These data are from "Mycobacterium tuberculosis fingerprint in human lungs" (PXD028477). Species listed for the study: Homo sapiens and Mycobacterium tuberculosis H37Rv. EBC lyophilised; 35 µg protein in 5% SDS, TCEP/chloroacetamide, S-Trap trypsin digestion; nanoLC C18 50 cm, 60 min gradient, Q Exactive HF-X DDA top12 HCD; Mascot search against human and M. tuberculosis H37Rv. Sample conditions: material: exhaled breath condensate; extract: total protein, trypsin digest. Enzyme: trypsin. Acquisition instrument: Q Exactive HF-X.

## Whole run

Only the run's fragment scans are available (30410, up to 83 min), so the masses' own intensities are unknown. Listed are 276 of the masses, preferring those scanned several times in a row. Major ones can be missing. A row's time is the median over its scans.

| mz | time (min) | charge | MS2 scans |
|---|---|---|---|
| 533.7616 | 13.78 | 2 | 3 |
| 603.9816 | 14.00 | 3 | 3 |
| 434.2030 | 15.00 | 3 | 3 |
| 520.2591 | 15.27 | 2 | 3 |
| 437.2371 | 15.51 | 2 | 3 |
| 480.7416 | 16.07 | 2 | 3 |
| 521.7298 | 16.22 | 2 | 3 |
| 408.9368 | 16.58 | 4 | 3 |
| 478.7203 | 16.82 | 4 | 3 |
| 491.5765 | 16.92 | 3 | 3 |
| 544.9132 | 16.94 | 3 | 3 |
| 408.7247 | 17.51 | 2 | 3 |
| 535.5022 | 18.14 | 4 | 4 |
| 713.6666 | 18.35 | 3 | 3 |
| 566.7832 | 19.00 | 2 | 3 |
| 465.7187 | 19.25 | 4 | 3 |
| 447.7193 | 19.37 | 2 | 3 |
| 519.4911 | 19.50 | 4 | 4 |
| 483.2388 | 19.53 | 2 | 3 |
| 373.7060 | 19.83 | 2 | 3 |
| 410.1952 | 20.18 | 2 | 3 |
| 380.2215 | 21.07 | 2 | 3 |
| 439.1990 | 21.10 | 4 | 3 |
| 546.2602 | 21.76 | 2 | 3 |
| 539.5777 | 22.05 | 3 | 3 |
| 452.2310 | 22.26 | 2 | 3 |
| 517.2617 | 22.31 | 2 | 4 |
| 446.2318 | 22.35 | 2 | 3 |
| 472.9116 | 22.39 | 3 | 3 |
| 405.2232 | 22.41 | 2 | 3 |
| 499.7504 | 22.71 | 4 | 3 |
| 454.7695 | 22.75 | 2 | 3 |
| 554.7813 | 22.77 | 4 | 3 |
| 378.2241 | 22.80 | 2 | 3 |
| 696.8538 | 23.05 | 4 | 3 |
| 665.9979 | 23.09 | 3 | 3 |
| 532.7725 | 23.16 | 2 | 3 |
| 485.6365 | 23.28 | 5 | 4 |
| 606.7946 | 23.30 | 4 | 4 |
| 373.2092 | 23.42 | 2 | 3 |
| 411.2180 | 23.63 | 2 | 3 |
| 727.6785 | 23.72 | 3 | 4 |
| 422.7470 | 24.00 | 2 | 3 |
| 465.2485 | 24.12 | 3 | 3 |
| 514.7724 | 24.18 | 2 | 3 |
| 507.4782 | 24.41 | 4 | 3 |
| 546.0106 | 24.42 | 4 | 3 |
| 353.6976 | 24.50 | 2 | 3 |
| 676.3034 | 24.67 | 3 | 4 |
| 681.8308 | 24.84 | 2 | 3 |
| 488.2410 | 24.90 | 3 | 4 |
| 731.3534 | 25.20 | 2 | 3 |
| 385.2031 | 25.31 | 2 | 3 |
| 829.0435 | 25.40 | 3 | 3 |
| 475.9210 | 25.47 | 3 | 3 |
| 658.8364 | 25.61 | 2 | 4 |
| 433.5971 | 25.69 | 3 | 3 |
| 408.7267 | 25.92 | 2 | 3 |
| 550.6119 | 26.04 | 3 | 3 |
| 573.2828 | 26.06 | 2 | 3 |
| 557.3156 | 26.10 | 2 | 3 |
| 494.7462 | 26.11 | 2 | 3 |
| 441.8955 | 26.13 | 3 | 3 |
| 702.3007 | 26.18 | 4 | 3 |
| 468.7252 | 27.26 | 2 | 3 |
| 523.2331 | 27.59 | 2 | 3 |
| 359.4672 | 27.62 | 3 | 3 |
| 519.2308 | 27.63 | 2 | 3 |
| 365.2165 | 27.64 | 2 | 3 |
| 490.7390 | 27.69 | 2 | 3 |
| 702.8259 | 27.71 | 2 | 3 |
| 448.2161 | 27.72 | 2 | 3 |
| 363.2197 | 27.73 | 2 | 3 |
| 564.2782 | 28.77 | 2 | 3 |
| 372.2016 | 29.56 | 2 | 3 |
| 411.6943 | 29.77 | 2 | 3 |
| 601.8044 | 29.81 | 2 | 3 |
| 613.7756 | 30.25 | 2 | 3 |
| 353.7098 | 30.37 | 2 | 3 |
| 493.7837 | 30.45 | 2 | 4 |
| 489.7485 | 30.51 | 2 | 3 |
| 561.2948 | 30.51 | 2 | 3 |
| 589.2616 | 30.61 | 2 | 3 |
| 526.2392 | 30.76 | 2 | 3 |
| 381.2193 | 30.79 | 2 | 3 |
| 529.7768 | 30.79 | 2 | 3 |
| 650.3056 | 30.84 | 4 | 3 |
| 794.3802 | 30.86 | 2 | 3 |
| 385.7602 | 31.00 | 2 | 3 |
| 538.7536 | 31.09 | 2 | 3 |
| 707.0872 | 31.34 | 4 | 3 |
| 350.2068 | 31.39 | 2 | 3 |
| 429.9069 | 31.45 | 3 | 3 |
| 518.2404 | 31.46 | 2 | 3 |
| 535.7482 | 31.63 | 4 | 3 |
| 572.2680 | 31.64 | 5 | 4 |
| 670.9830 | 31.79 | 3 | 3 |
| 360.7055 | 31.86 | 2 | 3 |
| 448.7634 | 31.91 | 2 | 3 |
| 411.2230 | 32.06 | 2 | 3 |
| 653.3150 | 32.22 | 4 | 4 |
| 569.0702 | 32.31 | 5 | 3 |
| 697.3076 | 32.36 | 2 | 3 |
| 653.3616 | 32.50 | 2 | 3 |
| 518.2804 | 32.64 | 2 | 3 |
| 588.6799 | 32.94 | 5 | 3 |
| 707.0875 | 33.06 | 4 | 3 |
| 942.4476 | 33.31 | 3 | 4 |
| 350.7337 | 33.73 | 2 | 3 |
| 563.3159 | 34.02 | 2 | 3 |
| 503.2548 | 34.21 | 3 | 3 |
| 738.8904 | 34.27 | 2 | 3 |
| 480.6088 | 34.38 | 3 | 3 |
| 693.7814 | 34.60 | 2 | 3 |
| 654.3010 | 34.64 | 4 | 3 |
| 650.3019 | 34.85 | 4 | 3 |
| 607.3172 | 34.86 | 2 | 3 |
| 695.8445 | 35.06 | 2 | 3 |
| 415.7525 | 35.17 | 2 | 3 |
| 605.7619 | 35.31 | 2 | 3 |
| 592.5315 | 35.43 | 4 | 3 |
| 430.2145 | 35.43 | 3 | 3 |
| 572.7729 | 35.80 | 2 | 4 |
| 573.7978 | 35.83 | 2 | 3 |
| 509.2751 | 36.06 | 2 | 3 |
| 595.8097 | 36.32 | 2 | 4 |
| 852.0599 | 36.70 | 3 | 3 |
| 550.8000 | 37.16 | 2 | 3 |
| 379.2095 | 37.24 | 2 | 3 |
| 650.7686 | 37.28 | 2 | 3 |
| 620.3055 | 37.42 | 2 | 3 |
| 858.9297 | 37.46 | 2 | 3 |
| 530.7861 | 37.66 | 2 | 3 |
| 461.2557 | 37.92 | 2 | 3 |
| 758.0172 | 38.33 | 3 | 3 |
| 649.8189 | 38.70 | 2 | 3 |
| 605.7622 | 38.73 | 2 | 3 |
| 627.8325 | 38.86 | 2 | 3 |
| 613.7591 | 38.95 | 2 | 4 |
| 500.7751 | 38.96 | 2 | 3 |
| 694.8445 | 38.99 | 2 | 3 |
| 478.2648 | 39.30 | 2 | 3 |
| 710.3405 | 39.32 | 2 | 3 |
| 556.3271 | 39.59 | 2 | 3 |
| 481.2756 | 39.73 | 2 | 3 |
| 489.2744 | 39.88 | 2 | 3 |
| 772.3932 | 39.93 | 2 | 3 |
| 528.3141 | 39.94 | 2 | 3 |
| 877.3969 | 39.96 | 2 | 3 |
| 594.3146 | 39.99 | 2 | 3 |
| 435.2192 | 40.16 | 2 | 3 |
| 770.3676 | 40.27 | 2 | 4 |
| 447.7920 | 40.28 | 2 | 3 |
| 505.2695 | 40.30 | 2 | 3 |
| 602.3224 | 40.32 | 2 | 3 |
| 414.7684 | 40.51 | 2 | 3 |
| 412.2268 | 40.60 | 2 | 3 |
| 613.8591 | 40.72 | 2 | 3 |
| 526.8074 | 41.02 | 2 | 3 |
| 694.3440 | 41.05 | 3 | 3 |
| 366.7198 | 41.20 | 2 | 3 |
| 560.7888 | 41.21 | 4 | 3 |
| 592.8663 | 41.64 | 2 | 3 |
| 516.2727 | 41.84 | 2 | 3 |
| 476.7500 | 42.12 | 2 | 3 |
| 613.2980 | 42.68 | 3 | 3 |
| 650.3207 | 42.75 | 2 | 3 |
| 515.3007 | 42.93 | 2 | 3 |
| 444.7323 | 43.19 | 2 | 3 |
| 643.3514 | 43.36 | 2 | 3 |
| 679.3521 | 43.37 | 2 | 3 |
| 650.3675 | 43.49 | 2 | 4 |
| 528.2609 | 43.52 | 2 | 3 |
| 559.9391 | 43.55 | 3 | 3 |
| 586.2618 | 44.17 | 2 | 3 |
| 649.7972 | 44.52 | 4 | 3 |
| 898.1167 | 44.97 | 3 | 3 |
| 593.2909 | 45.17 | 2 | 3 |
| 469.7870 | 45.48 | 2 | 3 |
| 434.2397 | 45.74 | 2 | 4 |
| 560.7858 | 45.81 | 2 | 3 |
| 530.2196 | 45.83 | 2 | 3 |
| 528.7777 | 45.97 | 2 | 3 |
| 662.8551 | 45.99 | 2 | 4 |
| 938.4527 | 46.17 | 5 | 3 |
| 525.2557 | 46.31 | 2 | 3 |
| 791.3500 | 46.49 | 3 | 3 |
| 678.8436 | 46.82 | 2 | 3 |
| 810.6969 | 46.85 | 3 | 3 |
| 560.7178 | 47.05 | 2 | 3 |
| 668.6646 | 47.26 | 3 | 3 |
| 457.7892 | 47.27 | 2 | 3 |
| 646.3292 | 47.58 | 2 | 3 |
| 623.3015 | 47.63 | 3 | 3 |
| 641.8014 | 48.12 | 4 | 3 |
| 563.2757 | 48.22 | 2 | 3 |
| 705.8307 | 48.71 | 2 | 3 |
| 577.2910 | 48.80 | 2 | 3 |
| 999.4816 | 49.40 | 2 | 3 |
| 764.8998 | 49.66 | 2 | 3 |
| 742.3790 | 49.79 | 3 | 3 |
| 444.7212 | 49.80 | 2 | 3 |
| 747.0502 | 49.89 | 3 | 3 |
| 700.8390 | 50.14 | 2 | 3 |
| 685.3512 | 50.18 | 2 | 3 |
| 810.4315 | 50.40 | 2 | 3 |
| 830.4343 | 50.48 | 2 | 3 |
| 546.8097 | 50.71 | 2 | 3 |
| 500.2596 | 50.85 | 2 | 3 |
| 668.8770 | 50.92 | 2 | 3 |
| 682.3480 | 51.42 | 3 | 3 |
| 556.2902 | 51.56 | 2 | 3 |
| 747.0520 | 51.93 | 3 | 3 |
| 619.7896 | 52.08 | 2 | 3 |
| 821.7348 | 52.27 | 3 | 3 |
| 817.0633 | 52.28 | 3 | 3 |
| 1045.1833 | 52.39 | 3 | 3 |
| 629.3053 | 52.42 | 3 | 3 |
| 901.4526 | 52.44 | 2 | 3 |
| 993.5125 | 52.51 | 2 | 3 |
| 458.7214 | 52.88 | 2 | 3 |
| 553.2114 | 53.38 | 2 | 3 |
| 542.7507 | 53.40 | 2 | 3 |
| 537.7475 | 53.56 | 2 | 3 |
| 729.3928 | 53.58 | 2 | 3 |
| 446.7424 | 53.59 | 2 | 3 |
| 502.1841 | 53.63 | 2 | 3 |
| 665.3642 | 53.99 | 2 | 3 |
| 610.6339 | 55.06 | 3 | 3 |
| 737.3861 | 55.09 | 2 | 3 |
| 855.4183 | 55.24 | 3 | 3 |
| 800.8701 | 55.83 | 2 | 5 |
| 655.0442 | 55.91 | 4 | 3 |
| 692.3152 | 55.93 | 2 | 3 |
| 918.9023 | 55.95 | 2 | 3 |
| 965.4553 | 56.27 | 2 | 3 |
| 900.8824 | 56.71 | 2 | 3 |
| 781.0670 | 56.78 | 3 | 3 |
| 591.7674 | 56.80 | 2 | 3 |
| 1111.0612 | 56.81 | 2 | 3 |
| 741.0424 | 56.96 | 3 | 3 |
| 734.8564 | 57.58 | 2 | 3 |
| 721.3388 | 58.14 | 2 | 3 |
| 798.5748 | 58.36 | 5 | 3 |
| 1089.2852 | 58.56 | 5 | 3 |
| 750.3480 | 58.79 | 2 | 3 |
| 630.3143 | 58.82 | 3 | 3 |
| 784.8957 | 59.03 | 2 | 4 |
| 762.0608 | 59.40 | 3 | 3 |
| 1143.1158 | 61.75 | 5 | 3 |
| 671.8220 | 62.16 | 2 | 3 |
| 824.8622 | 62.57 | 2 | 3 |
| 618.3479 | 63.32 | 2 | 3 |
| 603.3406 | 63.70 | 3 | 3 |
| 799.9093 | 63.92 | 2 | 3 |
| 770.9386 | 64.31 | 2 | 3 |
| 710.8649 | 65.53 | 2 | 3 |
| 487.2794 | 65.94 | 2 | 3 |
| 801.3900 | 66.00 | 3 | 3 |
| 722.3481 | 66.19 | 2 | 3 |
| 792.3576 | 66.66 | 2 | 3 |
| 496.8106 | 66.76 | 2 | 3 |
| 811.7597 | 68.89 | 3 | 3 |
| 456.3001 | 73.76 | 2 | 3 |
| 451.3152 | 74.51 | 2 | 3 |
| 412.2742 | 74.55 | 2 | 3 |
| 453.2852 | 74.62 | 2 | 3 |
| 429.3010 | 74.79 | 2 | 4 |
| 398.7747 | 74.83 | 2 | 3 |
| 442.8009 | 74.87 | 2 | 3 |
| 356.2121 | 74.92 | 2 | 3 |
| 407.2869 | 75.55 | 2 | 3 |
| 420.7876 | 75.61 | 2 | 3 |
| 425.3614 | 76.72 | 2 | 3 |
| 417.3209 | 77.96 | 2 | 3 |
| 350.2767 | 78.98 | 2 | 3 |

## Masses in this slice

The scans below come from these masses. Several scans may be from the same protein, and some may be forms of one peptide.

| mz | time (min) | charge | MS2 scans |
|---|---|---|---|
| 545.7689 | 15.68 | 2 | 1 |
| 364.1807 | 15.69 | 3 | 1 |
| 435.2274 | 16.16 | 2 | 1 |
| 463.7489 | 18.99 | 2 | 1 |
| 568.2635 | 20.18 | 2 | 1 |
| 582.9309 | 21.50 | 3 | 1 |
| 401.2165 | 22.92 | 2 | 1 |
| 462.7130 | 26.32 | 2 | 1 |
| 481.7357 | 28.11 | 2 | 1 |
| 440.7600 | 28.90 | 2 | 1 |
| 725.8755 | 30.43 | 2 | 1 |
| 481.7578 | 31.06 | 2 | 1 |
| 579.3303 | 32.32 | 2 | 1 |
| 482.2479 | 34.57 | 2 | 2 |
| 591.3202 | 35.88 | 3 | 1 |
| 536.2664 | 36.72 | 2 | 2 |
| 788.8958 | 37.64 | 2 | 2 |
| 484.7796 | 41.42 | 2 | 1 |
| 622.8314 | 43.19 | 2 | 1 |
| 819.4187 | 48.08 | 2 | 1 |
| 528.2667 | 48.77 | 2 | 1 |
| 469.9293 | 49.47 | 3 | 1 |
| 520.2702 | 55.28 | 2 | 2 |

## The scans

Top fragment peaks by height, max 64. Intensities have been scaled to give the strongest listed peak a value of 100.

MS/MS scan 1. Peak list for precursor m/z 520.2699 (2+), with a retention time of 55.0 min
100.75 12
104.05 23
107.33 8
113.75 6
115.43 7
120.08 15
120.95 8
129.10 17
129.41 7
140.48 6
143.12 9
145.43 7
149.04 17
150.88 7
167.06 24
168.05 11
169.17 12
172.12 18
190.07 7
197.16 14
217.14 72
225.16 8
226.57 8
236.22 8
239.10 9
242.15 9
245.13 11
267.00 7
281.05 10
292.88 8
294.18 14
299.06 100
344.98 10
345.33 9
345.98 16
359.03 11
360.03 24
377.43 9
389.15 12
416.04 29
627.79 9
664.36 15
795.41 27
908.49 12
Top candidate: MLMDAAIFK, confident, 98%
Peak annotations: 104.05 immonium M, 120.08 immonium F, 129.10 y1-H2O, 217.14 a2, 245.13 b2, 294.18 y2, 389.15 internal MDAA, 664.36 y6, 795.41 y7, 908.49 y8

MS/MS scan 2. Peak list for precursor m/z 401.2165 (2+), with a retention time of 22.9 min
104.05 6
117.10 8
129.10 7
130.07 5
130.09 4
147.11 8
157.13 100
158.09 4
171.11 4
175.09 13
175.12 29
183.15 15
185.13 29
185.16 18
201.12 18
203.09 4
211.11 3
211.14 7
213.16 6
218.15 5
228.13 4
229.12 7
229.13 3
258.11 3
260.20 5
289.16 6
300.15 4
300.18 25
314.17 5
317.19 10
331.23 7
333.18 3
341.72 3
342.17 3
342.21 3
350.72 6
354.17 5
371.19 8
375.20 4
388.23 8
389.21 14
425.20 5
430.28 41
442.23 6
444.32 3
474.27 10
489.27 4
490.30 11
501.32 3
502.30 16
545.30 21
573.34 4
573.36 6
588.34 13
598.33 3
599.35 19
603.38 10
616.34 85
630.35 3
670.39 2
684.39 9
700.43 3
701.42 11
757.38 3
Top candidate: MAPLVDR, confident, 98%
Peak annotations: 104.05 immonium M, 158.09 y1-NH3, 175.09 a2, 175.12 y1, 203.09 b2, 300.18 y5²⁺, 389.21 y3, 502.30 y4, 599.35 y5, 670.39 y6

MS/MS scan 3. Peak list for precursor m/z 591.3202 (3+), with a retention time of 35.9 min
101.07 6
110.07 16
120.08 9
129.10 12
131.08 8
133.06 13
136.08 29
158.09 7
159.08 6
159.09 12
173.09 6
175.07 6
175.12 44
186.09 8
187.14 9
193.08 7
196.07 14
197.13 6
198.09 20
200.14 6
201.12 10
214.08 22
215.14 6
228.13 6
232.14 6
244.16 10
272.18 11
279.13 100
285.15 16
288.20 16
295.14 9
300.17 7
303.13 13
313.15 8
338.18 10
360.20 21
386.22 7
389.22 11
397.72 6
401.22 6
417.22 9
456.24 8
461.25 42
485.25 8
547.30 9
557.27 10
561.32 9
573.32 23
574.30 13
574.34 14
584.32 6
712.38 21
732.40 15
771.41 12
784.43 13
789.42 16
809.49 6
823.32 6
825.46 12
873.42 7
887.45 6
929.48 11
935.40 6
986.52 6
Top candidate: VTHFVAGIGTGGTITGAGR, confident, 99%
Peak annotations: 110.07 immonium H, 120.08 immonium F, 158.09 y1-NH3, 175.12 y1, 186.09 internal GAG, 201.12 b2, 228.13 internal VAG, 232.14 y2, 338.18 b3, 360.20 y4, 461.25 y5, 485.25 b4, 574.34 y6, 584.32 b5, 712.38 b7, 732.40 y8, 771.41 y9-H2O, 789.42 y9, 825.46 b8, 929.48 y11-H2O

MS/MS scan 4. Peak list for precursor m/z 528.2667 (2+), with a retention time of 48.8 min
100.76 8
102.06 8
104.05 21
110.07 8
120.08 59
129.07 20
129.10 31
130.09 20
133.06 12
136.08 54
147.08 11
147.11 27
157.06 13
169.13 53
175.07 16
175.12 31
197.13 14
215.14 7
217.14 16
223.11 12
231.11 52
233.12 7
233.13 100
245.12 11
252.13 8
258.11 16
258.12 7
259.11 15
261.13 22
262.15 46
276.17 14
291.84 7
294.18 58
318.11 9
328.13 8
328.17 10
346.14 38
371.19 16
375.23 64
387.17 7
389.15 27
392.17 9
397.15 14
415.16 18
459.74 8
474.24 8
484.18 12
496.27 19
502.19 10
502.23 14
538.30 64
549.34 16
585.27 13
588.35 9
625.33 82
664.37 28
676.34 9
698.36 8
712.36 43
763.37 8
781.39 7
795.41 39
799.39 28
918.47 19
Against scan 1, the neutral mass is about 15.99 Da heavier. The peaks in common include scan 1's y2, y6 and y7. Shifted by that mass: scan 1's b2 to 261.13.
Top candidate: M(ox)LMDAAIFK, confident, 99%
Peak annotations: 104.05 immonium M, 120.08 immonium F, 129.10 y1-H2O, 130.09 y1-NH3, 147.11 y1, 197.13 b2-CH4SO, 233.13 a2, 258.11 internal DAA, 261.13 b2, 276.17 y2-H2O, 294.18 y2, 318.11 internal MDA, 328.17 b3-CH4SO, 371.19 internal DAAI, 389.15 internal MDAA, 392.17 b3, 496.27 p-CH4SO²⁺, 549.34 y5, 585.27 b6-CH4SO, 664.37 y6, 795.41 y7

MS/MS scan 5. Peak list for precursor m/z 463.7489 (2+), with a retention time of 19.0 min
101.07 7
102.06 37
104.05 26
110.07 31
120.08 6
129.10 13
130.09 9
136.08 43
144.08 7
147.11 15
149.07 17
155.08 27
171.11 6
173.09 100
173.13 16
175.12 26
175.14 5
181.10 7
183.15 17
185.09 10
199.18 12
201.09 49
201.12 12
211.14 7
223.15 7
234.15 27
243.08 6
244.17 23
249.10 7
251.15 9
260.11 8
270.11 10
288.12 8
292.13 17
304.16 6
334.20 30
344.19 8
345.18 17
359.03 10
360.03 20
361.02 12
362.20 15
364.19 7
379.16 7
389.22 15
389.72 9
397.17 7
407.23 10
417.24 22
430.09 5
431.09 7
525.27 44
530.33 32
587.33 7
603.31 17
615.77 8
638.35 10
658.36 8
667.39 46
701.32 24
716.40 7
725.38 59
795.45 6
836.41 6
Top candidate: MQHLLER, confident, 99%
Peak annotations: 101.07 immonium Q, 102.06 immonium E, 104.05 immonium M, 110.07 immonium H, 175.12 y1, 243.08 b2-NH3, 260.11 b2, 304.16 y2, 334.20 y5²⁺, 389.22 y6-H2O²⁺, 389.72 y6-NH3²⁺, 397.17 b3, 417.24 y3, 530.33 y4, 667.39 y5, 795.45 y6

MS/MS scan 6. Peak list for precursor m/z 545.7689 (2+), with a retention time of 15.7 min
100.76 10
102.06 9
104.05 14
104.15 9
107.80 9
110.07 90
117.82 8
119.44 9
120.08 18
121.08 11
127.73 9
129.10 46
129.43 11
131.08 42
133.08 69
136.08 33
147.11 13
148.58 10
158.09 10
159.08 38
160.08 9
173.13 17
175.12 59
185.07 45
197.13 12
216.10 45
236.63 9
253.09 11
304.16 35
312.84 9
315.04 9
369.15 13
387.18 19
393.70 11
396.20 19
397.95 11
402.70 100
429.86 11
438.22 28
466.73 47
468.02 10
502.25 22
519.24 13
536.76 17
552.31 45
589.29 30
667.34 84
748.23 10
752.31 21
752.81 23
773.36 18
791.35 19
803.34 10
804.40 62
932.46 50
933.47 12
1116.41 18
Top candidate: SAGAHDTYLR, confident, 99%
Peak annotations: 110.07 immonium H, 131.08 a2, 136.08 immonium Y, 158.09 y1-NH3, 159.08 b2, 175.12 y1, 216.10 b3, 253.09 internal HD, 393.70 y6-H2O²⁺, 402.70 y6²⁺, 438.22 y7²⁺, 466.73 y8²⁺, 502.25 y9²⁺, 536.76 p-H2O²⁺, 552.31 y4, 667.34 y5, 804.40 y6, 932.46 y8

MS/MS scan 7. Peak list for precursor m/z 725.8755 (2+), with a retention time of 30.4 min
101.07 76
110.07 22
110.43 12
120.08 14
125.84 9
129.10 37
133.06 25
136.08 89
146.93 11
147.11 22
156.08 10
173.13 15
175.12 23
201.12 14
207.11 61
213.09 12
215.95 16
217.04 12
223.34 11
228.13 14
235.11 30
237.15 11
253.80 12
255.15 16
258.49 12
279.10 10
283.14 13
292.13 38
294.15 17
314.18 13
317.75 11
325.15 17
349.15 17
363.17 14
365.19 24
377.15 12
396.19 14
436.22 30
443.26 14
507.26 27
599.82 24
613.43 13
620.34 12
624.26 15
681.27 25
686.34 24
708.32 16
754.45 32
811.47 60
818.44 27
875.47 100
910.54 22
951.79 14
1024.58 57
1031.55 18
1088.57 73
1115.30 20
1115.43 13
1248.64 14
Top candidate: AYQGGVGPTLAAAM(ox)K, confident, 99%
Peak annotations: 101.07 immonium Q, 129.10 y1-H2O, 136.08 immonium Y, 147.11 y1, 207.11 a2, 235.11 b2, 294.15 y2, 349.15 internal YQG, 363.17 b3, 365.19 y3, 436.22 y4, 443.26 y5-CH4SO, 507.26 y5, 599.82 y13-H2O²⁺, 620.34 y6, 754.45 y8-CH4SO, 811.47 y9-CH4SO, 818.44 y8, 875.47 y9, 910.54 y10-CH4SO, 1024.58 y12-CH4SO, 1031.55 y11, 1088.57 y12

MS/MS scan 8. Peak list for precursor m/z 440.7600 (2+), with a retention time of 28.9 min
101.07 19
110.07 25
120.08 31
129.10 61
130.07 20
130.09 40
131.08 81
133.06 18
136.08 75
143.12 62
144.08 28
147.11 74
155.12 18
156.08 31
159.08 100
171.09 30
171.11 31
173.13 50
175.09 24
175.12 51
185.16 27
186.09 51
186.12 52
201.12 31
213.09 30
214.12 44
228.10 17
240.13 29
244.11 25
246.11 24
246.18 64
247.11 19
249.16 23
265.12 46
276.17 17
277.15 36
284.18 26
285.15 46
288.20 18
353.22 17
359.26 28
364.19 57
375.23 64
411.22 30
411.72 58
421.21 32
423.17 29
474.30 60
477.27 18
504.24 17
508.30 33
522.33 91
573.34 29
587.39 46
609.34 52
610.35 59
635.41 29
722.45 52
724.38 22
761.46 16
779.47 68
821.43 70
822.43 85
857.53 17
Top candidate: TGSIYIVK, confident, 99%
Peak annotations: 129.10 y1-H2O, 130.09 y1-NH3, 131.08 a2, 136.08 immonium Y, 147.11 y1, 159.08 b2, 228.10 b3-H2O, 246.11 b3, 246.18 y2, 359.26 y3, 364.19 internal SIY, 421.21 internal GSIY, 477.27 internal SIYI, 504.24 b5-H2O, 522.33 y4, 635.41 y5, 722.45 y6, 761.46 y7-H2O, 779.47 y7

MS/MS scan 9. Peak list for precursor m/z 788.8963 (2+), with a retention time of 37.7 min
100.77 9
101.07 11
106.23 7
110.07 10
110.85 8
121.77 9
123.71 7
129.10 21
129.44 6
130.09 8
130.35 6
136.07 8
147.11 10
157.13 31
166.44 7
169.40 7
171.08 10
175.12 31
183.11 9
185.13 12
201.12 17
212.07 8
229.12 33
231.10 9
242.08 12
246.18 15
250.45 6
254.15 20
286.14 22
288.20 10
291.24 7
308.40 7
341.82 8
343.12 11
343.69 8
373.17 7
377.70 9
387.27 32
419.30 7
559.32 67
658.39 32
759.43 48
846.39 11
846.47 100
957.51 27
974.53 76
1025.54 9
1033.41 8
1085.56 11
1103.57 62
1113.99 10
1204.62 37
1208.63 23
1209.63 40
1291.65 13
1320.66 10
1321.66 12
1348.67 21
Top candidate: LDGSTEQSTVGDVLR, confident, 99%
Peak annotations: 101.07 immonium Q, 175.12 y1, 201.12 a2, 229.12 b2, 231.10 internal TE, 286.14 b3, 288.20 y2, 373.17 b4, 387.27 y3, 559.32 y5, 658.39 y6, 759.43 y7, 846.47 y8, 957.51 y9-NH3, 974.53 y9, 1085.56 y10-H2O, 1103.57 y10, 1204.62 y11, 1291.65 y12, 1348.67 y13

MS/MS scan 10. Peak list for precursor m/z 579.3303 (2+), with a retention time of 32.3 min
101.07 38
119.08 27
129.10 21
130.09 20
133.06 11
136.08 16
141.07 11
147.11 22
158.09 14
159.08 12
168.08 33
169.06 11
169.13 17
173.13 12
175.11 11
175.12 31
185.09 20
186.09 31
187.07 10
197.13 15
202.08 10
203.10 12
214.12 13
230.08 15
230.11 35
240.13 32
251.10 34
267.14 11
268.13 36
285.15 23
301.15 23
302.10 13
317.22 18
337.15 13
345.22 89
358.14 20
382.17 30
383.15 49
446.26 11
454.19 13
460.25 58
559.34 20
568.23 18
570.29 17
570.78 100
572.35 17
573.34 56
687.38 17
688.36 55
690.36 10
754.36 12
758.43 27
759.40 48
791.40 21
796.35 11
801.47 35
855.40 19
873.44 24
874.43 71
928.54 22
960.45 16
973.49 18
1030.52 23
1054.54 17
Top candidate: TQAVAAAEVLGK, probable, 90%
Peak annotations: 101.07 immonium Q, 129.10 y1-H2O, 130.09 y1-NH3, 147.11 y1, 230.11 b2, 301.15 b3, 317.22 y3, 928.54 y10
Probably co-isolated: QGVDADINGLR [z=2] - 175.12 y1, 186.09 b2, 285.15 b3, 345.22 y3, 572.35 y5, 687.38 y6, 873.44 y8

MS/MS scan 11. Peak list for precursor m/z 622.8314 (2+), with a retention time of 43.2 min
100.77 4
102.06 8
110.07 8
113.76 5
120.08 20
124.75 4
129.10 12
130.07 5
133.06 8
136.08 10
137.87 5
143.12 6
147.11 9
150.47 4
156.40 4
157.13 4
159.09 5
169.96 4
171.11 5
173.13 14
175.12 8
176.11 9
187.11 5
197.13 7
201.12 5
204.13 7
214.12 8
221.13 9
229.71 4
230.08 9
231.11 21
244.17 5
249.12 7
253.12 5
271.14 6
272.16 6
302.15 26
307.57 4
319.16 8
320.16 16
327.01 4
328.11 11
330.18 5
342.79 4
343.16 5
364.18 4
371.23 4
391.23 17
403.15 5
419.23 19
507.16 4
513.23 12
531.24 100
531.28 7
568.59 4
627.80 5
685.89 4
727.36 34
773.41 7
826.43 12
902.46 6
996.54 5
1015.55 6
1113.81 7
Top candidate: FTAVVPVPN(deam)DGK, confident, 98%
Peak annotations: 120.08 immonium F, 129.10 y1-H2O, 143.12 internal AV-CO, 147.11 y1, 171.11 internal AV, 187.11 y2-NH3, 197.13 internal VP, 204.13 y2, 221.13 a2, 231.11 b2-H2O, 249.12 b2, 272.16 internal TAV, 302.15 b3-H2O, 319.16 y3, 320.16 b3, 328.11 internal PN(deam)D, 364.18 y7²⁺, 371.23 internal TAVV, 391.23 a4, 419.23 b4, 513.23 y5-H2O, 531.24 y5, 727.36 y7, 826.43 y8, 996.54 y10

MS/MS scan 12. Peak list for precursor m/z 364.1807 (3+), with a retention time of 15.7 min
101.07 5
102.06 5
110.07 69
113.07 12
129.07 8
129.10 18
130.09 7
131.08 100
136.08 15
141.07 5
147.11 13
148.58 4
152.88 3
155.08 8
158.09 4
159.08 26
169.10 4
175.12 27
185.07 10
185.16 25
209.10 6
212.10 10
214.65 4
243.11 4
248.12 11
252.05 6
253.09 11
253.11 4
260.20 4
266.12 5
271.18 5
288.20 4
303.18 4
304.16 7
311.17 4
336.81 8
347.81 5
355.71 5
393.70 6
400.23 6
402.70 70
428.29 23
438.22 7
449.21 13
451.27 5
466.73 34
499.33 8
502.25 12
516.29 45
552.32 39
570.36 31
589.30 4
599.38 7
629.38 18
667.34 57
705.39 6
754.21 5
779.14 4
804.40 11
The same neutral mass as scan 6, at another charge and at about the same time. The peaks in common include scan 6's y1, y4, y5, y6, y6²⁺, y7²⁺, y8²⁺ and y9²⁺.
Top candidate: SAGAHDTYLR, confident, 99%
Peak annotations: 101.07 internal AG-CO, 110.07 immonium H, 129.07 internal AG, 131.08 a2, 136.08 immonium Y, 141.07 b2-H2O, 158.09 y1-NH3, 159.08 b2, 175.12 y1, 209.10 internal AH, 253.09 internal HD, 266.12 internal GAH, 271.18 y2-NH3, 288.20 y2, 393.70 y6-H2O²⁺, 402.70 y6²⁺, 438.22 y7²⁺, 451.27 y3, 466.73 y8²⁺, 502.25 y9²⁺, 552.32 y4, 667.34 y5, 804.40 y6

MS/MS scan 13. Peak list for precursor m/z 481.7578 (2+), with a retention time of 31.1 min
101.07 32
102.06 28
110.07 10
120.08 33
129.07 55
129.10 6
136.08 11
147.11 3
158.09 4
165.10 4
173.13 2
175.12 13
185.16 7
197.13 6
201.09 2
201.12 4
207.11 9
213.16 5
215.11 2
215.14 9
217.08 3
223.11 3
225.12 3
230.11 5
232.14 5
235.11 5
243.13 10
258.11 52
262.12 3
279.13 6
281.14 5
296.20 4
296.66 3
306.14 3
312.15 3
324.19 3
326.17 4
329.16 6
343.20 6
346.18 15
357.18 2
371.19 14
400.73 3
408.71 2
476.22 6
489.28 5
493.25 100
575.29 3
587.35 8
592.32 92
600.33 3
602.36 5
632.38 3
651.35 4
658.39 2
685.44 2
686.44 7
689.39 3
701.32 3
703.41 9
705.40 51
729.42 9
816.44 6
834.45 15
Top candidate: GAELVFNGR, confident, 99%
Peak annotations: 101.07 a2, 102.06 immonium E, 120.08 immonium F, 129.07 b2, 158.09 y1-NH3, 175.12 y1, 185.16 internal LV-CO, 201.09 internal AE, 213.16 internal LV, 215.11 y2-NH3, 215.14 internal EL-CO, 225.12 internal EL-H2O, 230.11 a3, 232.14 y2, 243.13 internal EL, 258.11 b3, 262.12 internal FN, 296.66 y5²⁺, 329.16 y3-NH3, 343.20 a4, 346.18 y3, 371.19 b4, 476.22 y4-NH3, 493.25 y4, 575.29 y5-NH3, 592.32 y5, 705.40 y6, 816.44 y7-H2O, 834.45 y7

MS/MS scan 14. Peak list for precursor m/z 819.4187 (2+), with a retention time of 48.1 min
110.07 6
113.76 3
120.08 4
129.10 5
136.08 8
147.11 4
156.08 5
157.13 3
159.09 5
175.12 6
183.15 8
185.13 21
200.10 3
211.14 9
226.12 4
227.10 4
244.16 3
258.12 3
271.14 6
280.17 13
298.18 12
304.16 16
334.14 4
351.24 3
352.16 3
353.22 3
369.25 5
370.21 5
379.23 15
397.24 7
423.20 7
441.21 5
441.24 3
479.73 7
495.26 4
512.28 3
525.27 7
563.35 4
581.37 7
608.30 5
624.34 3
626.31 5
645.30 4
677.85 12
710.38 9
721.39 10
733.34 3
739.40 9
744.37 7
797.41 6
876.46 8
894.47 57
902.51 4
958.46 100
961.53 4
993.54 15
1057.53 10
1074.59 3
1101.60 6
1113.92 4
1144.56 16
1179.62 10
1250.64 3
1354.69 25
Top candidate: AGASTAWVPSPTAATLH, confident, 99%
Peak annotations: 110.07 immonium H, 156.08 y1, 159.09 immonium W, 200.10 b3, 370.21 y3, 441.21 b6-H2O, 441.24 y4, 512.28 y5, 525.27 internal PSPTAA, 645.30 b7, 710.38 y7, 744.37 b8, 797.41 y8, 876.46 y9-H2O, 894.47 y9, 993.54 y10, 1179.62 y11, 1250.64 y12

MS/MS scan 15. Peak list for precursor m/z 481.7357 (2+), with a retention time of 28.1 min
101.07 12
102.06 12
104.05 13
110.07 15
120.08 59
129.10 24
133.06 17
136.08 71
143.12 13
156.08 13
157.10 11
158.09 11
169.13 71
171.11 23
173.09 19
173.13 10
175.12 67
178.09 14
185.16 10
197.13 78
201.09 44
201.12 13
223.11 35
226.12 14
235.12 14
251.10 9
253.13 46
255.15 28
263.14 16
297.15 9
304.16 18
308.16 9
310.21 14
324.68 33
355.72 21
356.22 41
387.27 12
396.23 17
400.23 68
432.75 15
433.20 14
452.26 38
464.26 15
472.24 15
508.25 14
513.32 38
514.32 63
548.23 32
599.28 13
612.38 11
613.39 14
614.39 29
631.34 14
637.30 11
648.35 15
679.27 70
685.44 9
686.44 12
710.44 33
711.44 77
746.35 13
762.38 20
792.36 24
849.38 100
Top candidate: IGIMDEER, confident, 99%
Peak annotations: 102.06 immonium E, 104.05 immonium M, 143.12 a2, 158.09 y1-NH3, 171.11 b2, 175.12 y1, 304.16 y2, 433.20 y3, 548.23 y4, 679.27 y5, 792.36 y6, 849.38 y7

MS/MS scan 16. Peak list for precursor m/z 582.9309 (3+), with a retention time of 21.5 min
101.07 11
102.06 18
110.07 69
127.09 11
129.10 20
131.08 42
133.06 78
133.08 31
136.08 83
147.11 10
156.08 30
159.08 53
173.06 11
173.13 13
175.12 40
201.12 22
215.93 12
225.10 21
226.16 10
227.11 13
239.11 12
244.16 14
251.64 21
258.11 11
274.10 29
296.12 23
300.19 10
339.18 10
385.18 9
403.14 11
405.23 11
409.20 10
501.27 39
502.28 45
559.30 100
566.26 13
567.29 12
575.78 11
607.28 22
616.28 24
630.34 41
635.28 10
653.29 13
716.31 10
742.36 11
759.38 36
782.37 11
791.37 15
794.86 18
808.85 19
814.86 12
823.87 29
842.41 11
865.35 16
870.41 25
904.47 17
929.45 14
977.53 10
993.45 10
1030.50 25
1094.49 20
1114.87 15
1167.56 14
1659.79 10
Top candidate: TGDEIHTSM(ox)EAGPMVR, confident, 99%
Peak annotations: 102.06 immonium E, 110.07 immonium H, 131.08 a2, 159.08 b2, 173.06 internal GD, 175.12 y1, 239.11 internal HT, 251.64 y4²⁺, 258.11 internal EAG, 274.10 b3, 403.14 b4, 405.23 y3, 502.28 y4, 559.30 y5, 607.28 y11-H2O²⁺, 616.28 y11²⁺, 630.34 y6, 635.28 b6-H2O, 653.29 b6, 742.36 y7-NH3, 759.38 y7, 794.86 y14²⁺, 842.41 y8-CH4SO, 929.45 y9-CH4SO, 993.45 y9, 1030.50 y10-CH4SO, 1094.49 y10, 1167.56 y11-CH4SO

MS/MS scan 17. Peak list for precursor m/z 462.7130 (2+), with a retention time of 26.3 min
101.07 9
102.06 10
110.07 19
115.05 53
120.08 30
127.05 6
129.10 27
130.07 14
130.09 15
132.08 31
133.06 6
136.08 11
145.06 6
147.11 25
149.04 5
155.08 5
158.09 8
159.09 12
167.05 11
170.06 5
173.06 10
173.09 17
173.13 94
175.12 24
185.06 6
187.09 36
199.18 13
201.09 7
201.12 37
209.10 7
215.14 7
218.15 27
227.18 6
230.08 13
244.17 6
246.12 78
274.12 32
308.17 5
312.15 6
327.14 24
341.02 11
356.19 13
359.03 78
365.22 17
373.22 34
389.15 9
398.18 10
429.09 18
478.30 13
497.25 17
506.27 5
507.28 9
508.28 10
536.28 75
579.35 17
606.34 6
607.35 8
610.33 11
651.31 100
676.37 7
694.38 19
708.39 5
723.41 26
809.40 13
Top candidate: SWDYPTR, probable, 90%
Peak annotations: 136.08 immonium Y, 158.09 y1-NH3, 159.09 immonium W, 175.12 y1, 246.12 a2, 274.12 b2, 356.19 y3-NH3, 373.22 y3, 389.15 b3, 536.28 y4, 651.31 y5
Probably co-isolated: GGDDTLFAK [z=2] - 115.05 b2, 147.11 y1, 218.15 y2, 230.08 b3, 365.22 y3, 478.30 y4, 579.35 y5, 694.38 y6, 809.40 y7

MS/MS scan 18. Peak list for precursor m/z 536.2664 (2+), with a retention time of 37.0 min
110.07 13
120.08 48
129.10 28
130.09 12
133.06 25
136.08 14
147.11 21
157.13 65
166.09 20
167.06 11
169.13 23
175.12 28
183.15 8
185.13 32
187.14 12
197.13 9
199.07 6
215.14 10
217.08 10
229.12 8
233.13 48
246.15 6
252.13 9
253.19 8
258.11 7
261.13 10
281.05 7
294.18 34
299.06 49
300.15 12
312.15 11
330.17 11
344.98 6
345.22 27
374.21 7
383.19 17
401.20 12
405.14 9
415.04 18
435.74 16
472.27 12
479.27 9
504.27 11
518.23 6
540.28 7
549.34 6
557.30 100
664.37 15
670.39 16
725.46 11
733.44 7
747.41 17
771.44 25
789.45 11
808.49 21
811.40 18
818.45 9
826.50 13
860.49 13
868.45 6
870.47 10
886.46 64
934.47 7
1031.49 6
Relative to scan 4, the neutral mass is about 16.00 Da heavier. Shared peaks include scan 4's b2, y1, y2, y5 and y6. Shifted by that mass: scan 4's y7 to 811.40.
Top candidate: M(ox)LM(ox)DAAIFK, confident, 99%
Peak annotations: 120.08 immonium F, 129.10 y1-H2O, 130.09 y1-NH3, 147.11 y1, 197.13 b2-CH4SO, 233.13 a2, 261.13 b2, 294.18 y2, 504.27 p-CH4SO²⁺, 549.34 y5, 664.37 y6, 747.41 y7-CH4SO, 811.40 y7, 860.49 y8-CH4SO

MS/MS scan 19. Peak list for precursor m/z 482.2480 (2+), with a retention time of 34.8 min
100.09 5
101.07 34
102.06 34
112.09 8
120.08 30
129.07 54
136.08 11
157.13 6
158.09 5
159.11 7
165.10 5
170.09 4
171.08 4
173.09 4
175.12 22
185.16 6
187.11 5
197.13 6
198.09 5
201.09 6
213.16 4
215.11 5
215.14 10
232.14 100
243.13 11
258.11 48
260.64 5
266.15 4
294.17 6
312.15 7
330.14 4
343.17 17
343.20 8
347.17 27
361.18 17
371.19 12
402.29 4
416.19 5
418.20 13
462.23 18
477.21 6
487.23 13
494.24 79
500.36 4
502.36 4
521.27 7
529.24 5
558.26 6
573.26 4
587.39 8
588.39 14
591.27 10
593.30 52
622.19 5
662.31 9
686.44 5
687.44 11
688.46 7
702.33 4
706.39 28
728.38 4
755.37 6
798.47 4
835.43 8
Compared with scan 13, this peptide measures about 0.98 Da heavier. The peaks in common include scan 13's b2, b3, b4, y1 and y2. Moved by the same mass: that scan's y3 to 347.17, y4 to 494.24, y5 to 593.30, y6 to 706.39, y7 to 835.43.
Top candidate: GAELVFN(deam)GR, confident, 99%
Peak annotations: 101.07 a2, 102.06 immonium E, 112.09 immonium R-NH3, 120.08 immonium F, 129.07 b2, 158.09 y1-NH3, 173.09 internal AE-CO, 175.12 y1, 185.16 internal LV-CO, 201.09 internal AE, 213.16 internal LV, 215.11 y2-NH3, 215.14 internal EL-CO, 232.14 y2, 243.13 internal EL, 258.11 b3, 330.14 y3-NH3, 343.20 a4, 347.17 y3, 371.19 b4, 477.21 y4-NH3, 494.24 y4, 593.30 y5, 706.39 y6, 835.43 y7

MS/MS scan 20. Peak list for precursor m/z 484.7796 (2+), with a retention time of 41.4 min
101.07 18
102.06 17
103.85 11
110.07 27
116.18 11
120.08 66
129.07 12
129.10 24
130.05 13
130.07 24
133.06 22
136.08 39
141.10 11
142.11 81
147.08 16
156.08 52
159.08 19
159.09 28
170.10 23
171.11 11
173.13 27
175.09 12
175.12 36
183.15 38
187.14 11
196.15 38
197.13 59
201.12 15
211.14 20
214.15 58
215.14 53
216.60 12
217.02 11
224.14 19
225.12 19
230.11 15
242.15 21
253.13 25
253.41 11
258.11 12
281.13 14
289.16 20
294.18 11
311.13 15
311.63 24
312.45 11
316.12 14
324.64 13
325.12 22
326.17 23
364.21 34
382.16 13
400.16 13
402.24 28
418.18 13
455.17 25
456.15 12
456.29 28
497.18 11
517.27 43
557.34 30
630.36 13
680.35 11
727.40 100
Top candidate: QLPIDLGGR, confident, 99%
Peak annotations: 101.07 a1, 175.12 y1, 214.15 a2, 224.14 b2-H2O, 225.12 b2-NH3, 242.15 b2, 289.16 y3, 326.17 internal PID, 364.21 y7²⁺, 402.24 y4, 517.27 y5, 630.36 y6, 727.40 y7

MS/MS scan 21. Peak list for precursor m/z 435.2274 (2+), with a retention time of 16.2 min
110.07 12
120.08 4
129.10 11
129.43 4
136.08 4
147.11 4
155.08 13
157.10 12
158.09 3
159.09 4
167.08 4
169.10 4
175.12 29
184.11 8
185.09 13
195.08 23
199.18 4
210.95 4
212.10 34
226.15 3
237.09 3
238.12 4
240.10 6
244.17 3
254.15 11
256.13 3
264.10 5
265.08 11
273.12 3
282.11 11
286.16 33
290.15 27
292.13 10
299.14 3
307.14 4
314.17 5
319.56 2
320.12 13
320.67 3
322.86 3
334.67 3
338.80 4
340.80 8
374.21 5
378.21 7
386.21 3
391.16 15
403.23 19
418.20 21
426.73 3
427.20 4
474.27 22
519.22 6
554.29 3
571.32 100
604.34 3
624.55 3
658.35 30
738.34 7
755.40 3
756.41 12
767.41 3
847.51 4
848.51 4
Top candidate: NPSPALDR, confident, 99%
Peak annotations: 157.10 internal PS-CO, 158.09 y1-NH3, 167.08 internal PS-H2O, 169.10 internal PA, 175.12 y1, 184.11 a2, 185.09 internal PS, 195.08 b2-NH3, 212.10 b2, 238.12 internal SPA-H2O, 256.13 internal SPA, 273.12 y2-NH3, 282.11 b3-NH3, 286.16 y5²⁺, 290.15 y2, 299.14 b3, 320.67 y6-H2O²⁺, 378.21 y7²⁺, 386.21 y3-NH3, 403.23 y3, 474.27 y4, 554.29 y5-NH3, 571.32 y5, 658.35 y6, 755.40 y7

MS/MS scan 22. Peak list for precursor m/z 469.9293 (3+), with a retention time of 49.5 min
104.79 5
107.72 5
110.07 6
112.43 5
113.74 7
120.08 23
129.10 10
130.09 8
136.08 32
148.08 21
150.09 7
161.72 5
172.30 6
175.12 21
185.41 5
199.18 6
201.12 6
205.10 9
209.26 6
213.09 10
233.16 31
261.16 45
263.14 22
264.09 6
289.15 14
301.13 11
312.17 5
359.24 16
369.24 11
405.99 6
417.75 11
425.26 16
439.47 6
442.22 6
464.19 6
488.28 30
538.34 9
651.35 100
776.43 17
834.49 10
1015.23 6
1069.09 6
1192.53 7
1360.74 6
Top candidate: FPDLTPAQIIHR, probable, 85%
Peak annotations: 110.07 immonium H, 120.08 immonium F, 175.12 y1, 261.16 y4-NH3²⁺, 312.17 y2, 417.75 y7²⁺, 425.26 y3, 538.34 y4, 834.49 y7

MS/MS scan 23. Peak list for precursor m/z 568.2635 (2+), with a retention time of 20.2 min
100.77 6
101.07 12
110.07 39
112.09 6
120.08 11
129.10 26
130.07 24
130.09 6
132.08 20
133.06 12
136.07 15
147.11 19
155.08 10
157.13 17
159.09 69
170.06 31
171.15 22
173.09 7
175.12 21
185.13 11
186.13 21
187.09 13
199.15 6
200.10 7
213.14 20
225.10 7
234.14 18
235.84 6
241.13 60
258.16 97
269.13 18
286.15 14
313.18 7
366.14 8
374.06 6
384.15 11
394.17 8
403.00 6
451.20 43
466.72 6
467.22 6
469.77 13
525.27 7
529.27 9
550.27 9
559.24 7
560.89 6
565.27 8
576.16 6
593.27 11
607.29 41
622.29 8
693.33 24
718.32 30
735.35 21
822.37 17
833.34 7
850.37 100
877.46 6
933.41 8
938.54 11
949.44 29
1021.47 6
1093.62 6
Top candidate: WVDQGVGC(cam)SK, confident, 99%
Peak annotations: 101.07 immonium Q, 129.10 y1-H2O, 130.09 y1-NH3, 147.11 y1, 159.09 immonium W, 234.14 y2, 258.16 a2, 286.15 b2, 394.17 y3, 451.20 y4, 550.27 y5, 607.29 y6, 718.32 y7-NH3, 735.35 y7, 833.34 y8-NH3, 850.37 y8, 949.44 y9

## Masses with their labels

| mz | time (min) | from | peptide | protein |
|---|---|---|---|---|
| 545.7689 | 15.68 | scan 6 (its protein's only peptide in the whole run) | SAGAHDTYLR | Conserved protein (P71733) (rests on one peptide) |
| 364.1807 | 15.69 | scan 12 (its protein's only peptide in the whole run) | SAGAHDTYLR | Conserved protein (P71733) (rests on one peptide) |
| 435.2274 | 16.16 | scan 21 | NPSPALDR | Conserved protein (O05316) |
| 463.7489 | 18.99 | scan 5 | MQHLLER | Possible acyltransferase (O07807) |
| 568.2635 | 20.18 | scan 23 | WVDQGVGC(cam)SK | glcB |
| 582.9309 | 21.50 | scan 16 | TGDEIHTSM(ox)EAGPMVR | glcB |
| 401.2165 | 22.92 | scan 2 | MAPLVDR | glcB |
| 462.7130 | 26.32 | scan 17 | SWDYPTR | Rv1269c |
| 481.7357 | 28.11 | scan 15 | IGIMDEER | glcB |
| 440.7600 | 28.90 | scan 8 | TGSIYIVK | glcB |
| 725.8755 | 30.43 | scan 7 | AYQGGVGPTLAAAM(ox)K | Rv1269c |
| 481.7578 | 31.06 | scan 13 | GAELVFNGR | hadB |
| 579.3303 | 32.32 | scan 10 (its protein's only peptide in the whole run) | TQAVAAAEVLGK | gpgP (rests on one peptide) |
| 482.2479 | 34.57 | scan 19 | GAELVFN(deam)GR | hadB |
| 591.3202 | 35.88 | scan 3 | VTHFVAGIGTGGTITGAGR | cbs |
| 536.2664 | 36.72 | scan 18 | M(ox)LM(ox)DAAIFK | TB16.3 |
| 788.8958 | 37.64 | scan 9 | LDGSTEQSTVGDVLR | cbs |
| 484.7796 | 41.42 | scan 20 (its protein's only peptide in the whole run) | QLPIDLGGR | cdh (rests on one peptide) |
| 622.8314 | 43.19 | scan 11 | FTAVVPVPN(deam)DGK | hadB |
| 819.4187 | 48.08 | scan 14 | AGASTAWVPSPTAATLH | glcB |
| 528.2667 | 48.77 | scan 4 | M(ox)LMDAAIFK | TB16.3 |
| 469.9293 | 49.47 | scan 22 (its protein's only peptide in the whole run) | FPDLTPAQIIHR | mycP1 (rests on one peptide) |
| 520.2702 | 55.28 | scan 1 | MLMDAAIFK | TB16.3 |

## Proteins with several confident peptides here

- Scans 2, 8, 14, 15, 16 and 23: 6 peptides of Malate synthase G (glcB, P9WK17). These scans cover residues 390-397, 429-436, 464-479, 535-551, 612-621 and 665-671 of its 741 residues.
- Scans 3 and 9: 2 peptides of Probable cystathionine beta-synthase Rv1077 (cbs, P9WP51). These scans cover residues 173-191 and 321-335 of its 464 residues.
- Scans 7 and 17: 2 peptides of Protein Rv1269c (Rv1269c, P9WM45). These scans cover residues 53-59 and 93-107 of its 124 residues.
- Scans 11, 13 and 19: 2 peptides of (3R)-hydroxyacyl-ACP dehydratase subunit HadB (hadB, I6WYY7). These scans cover residues 87-107 of its 142 residues.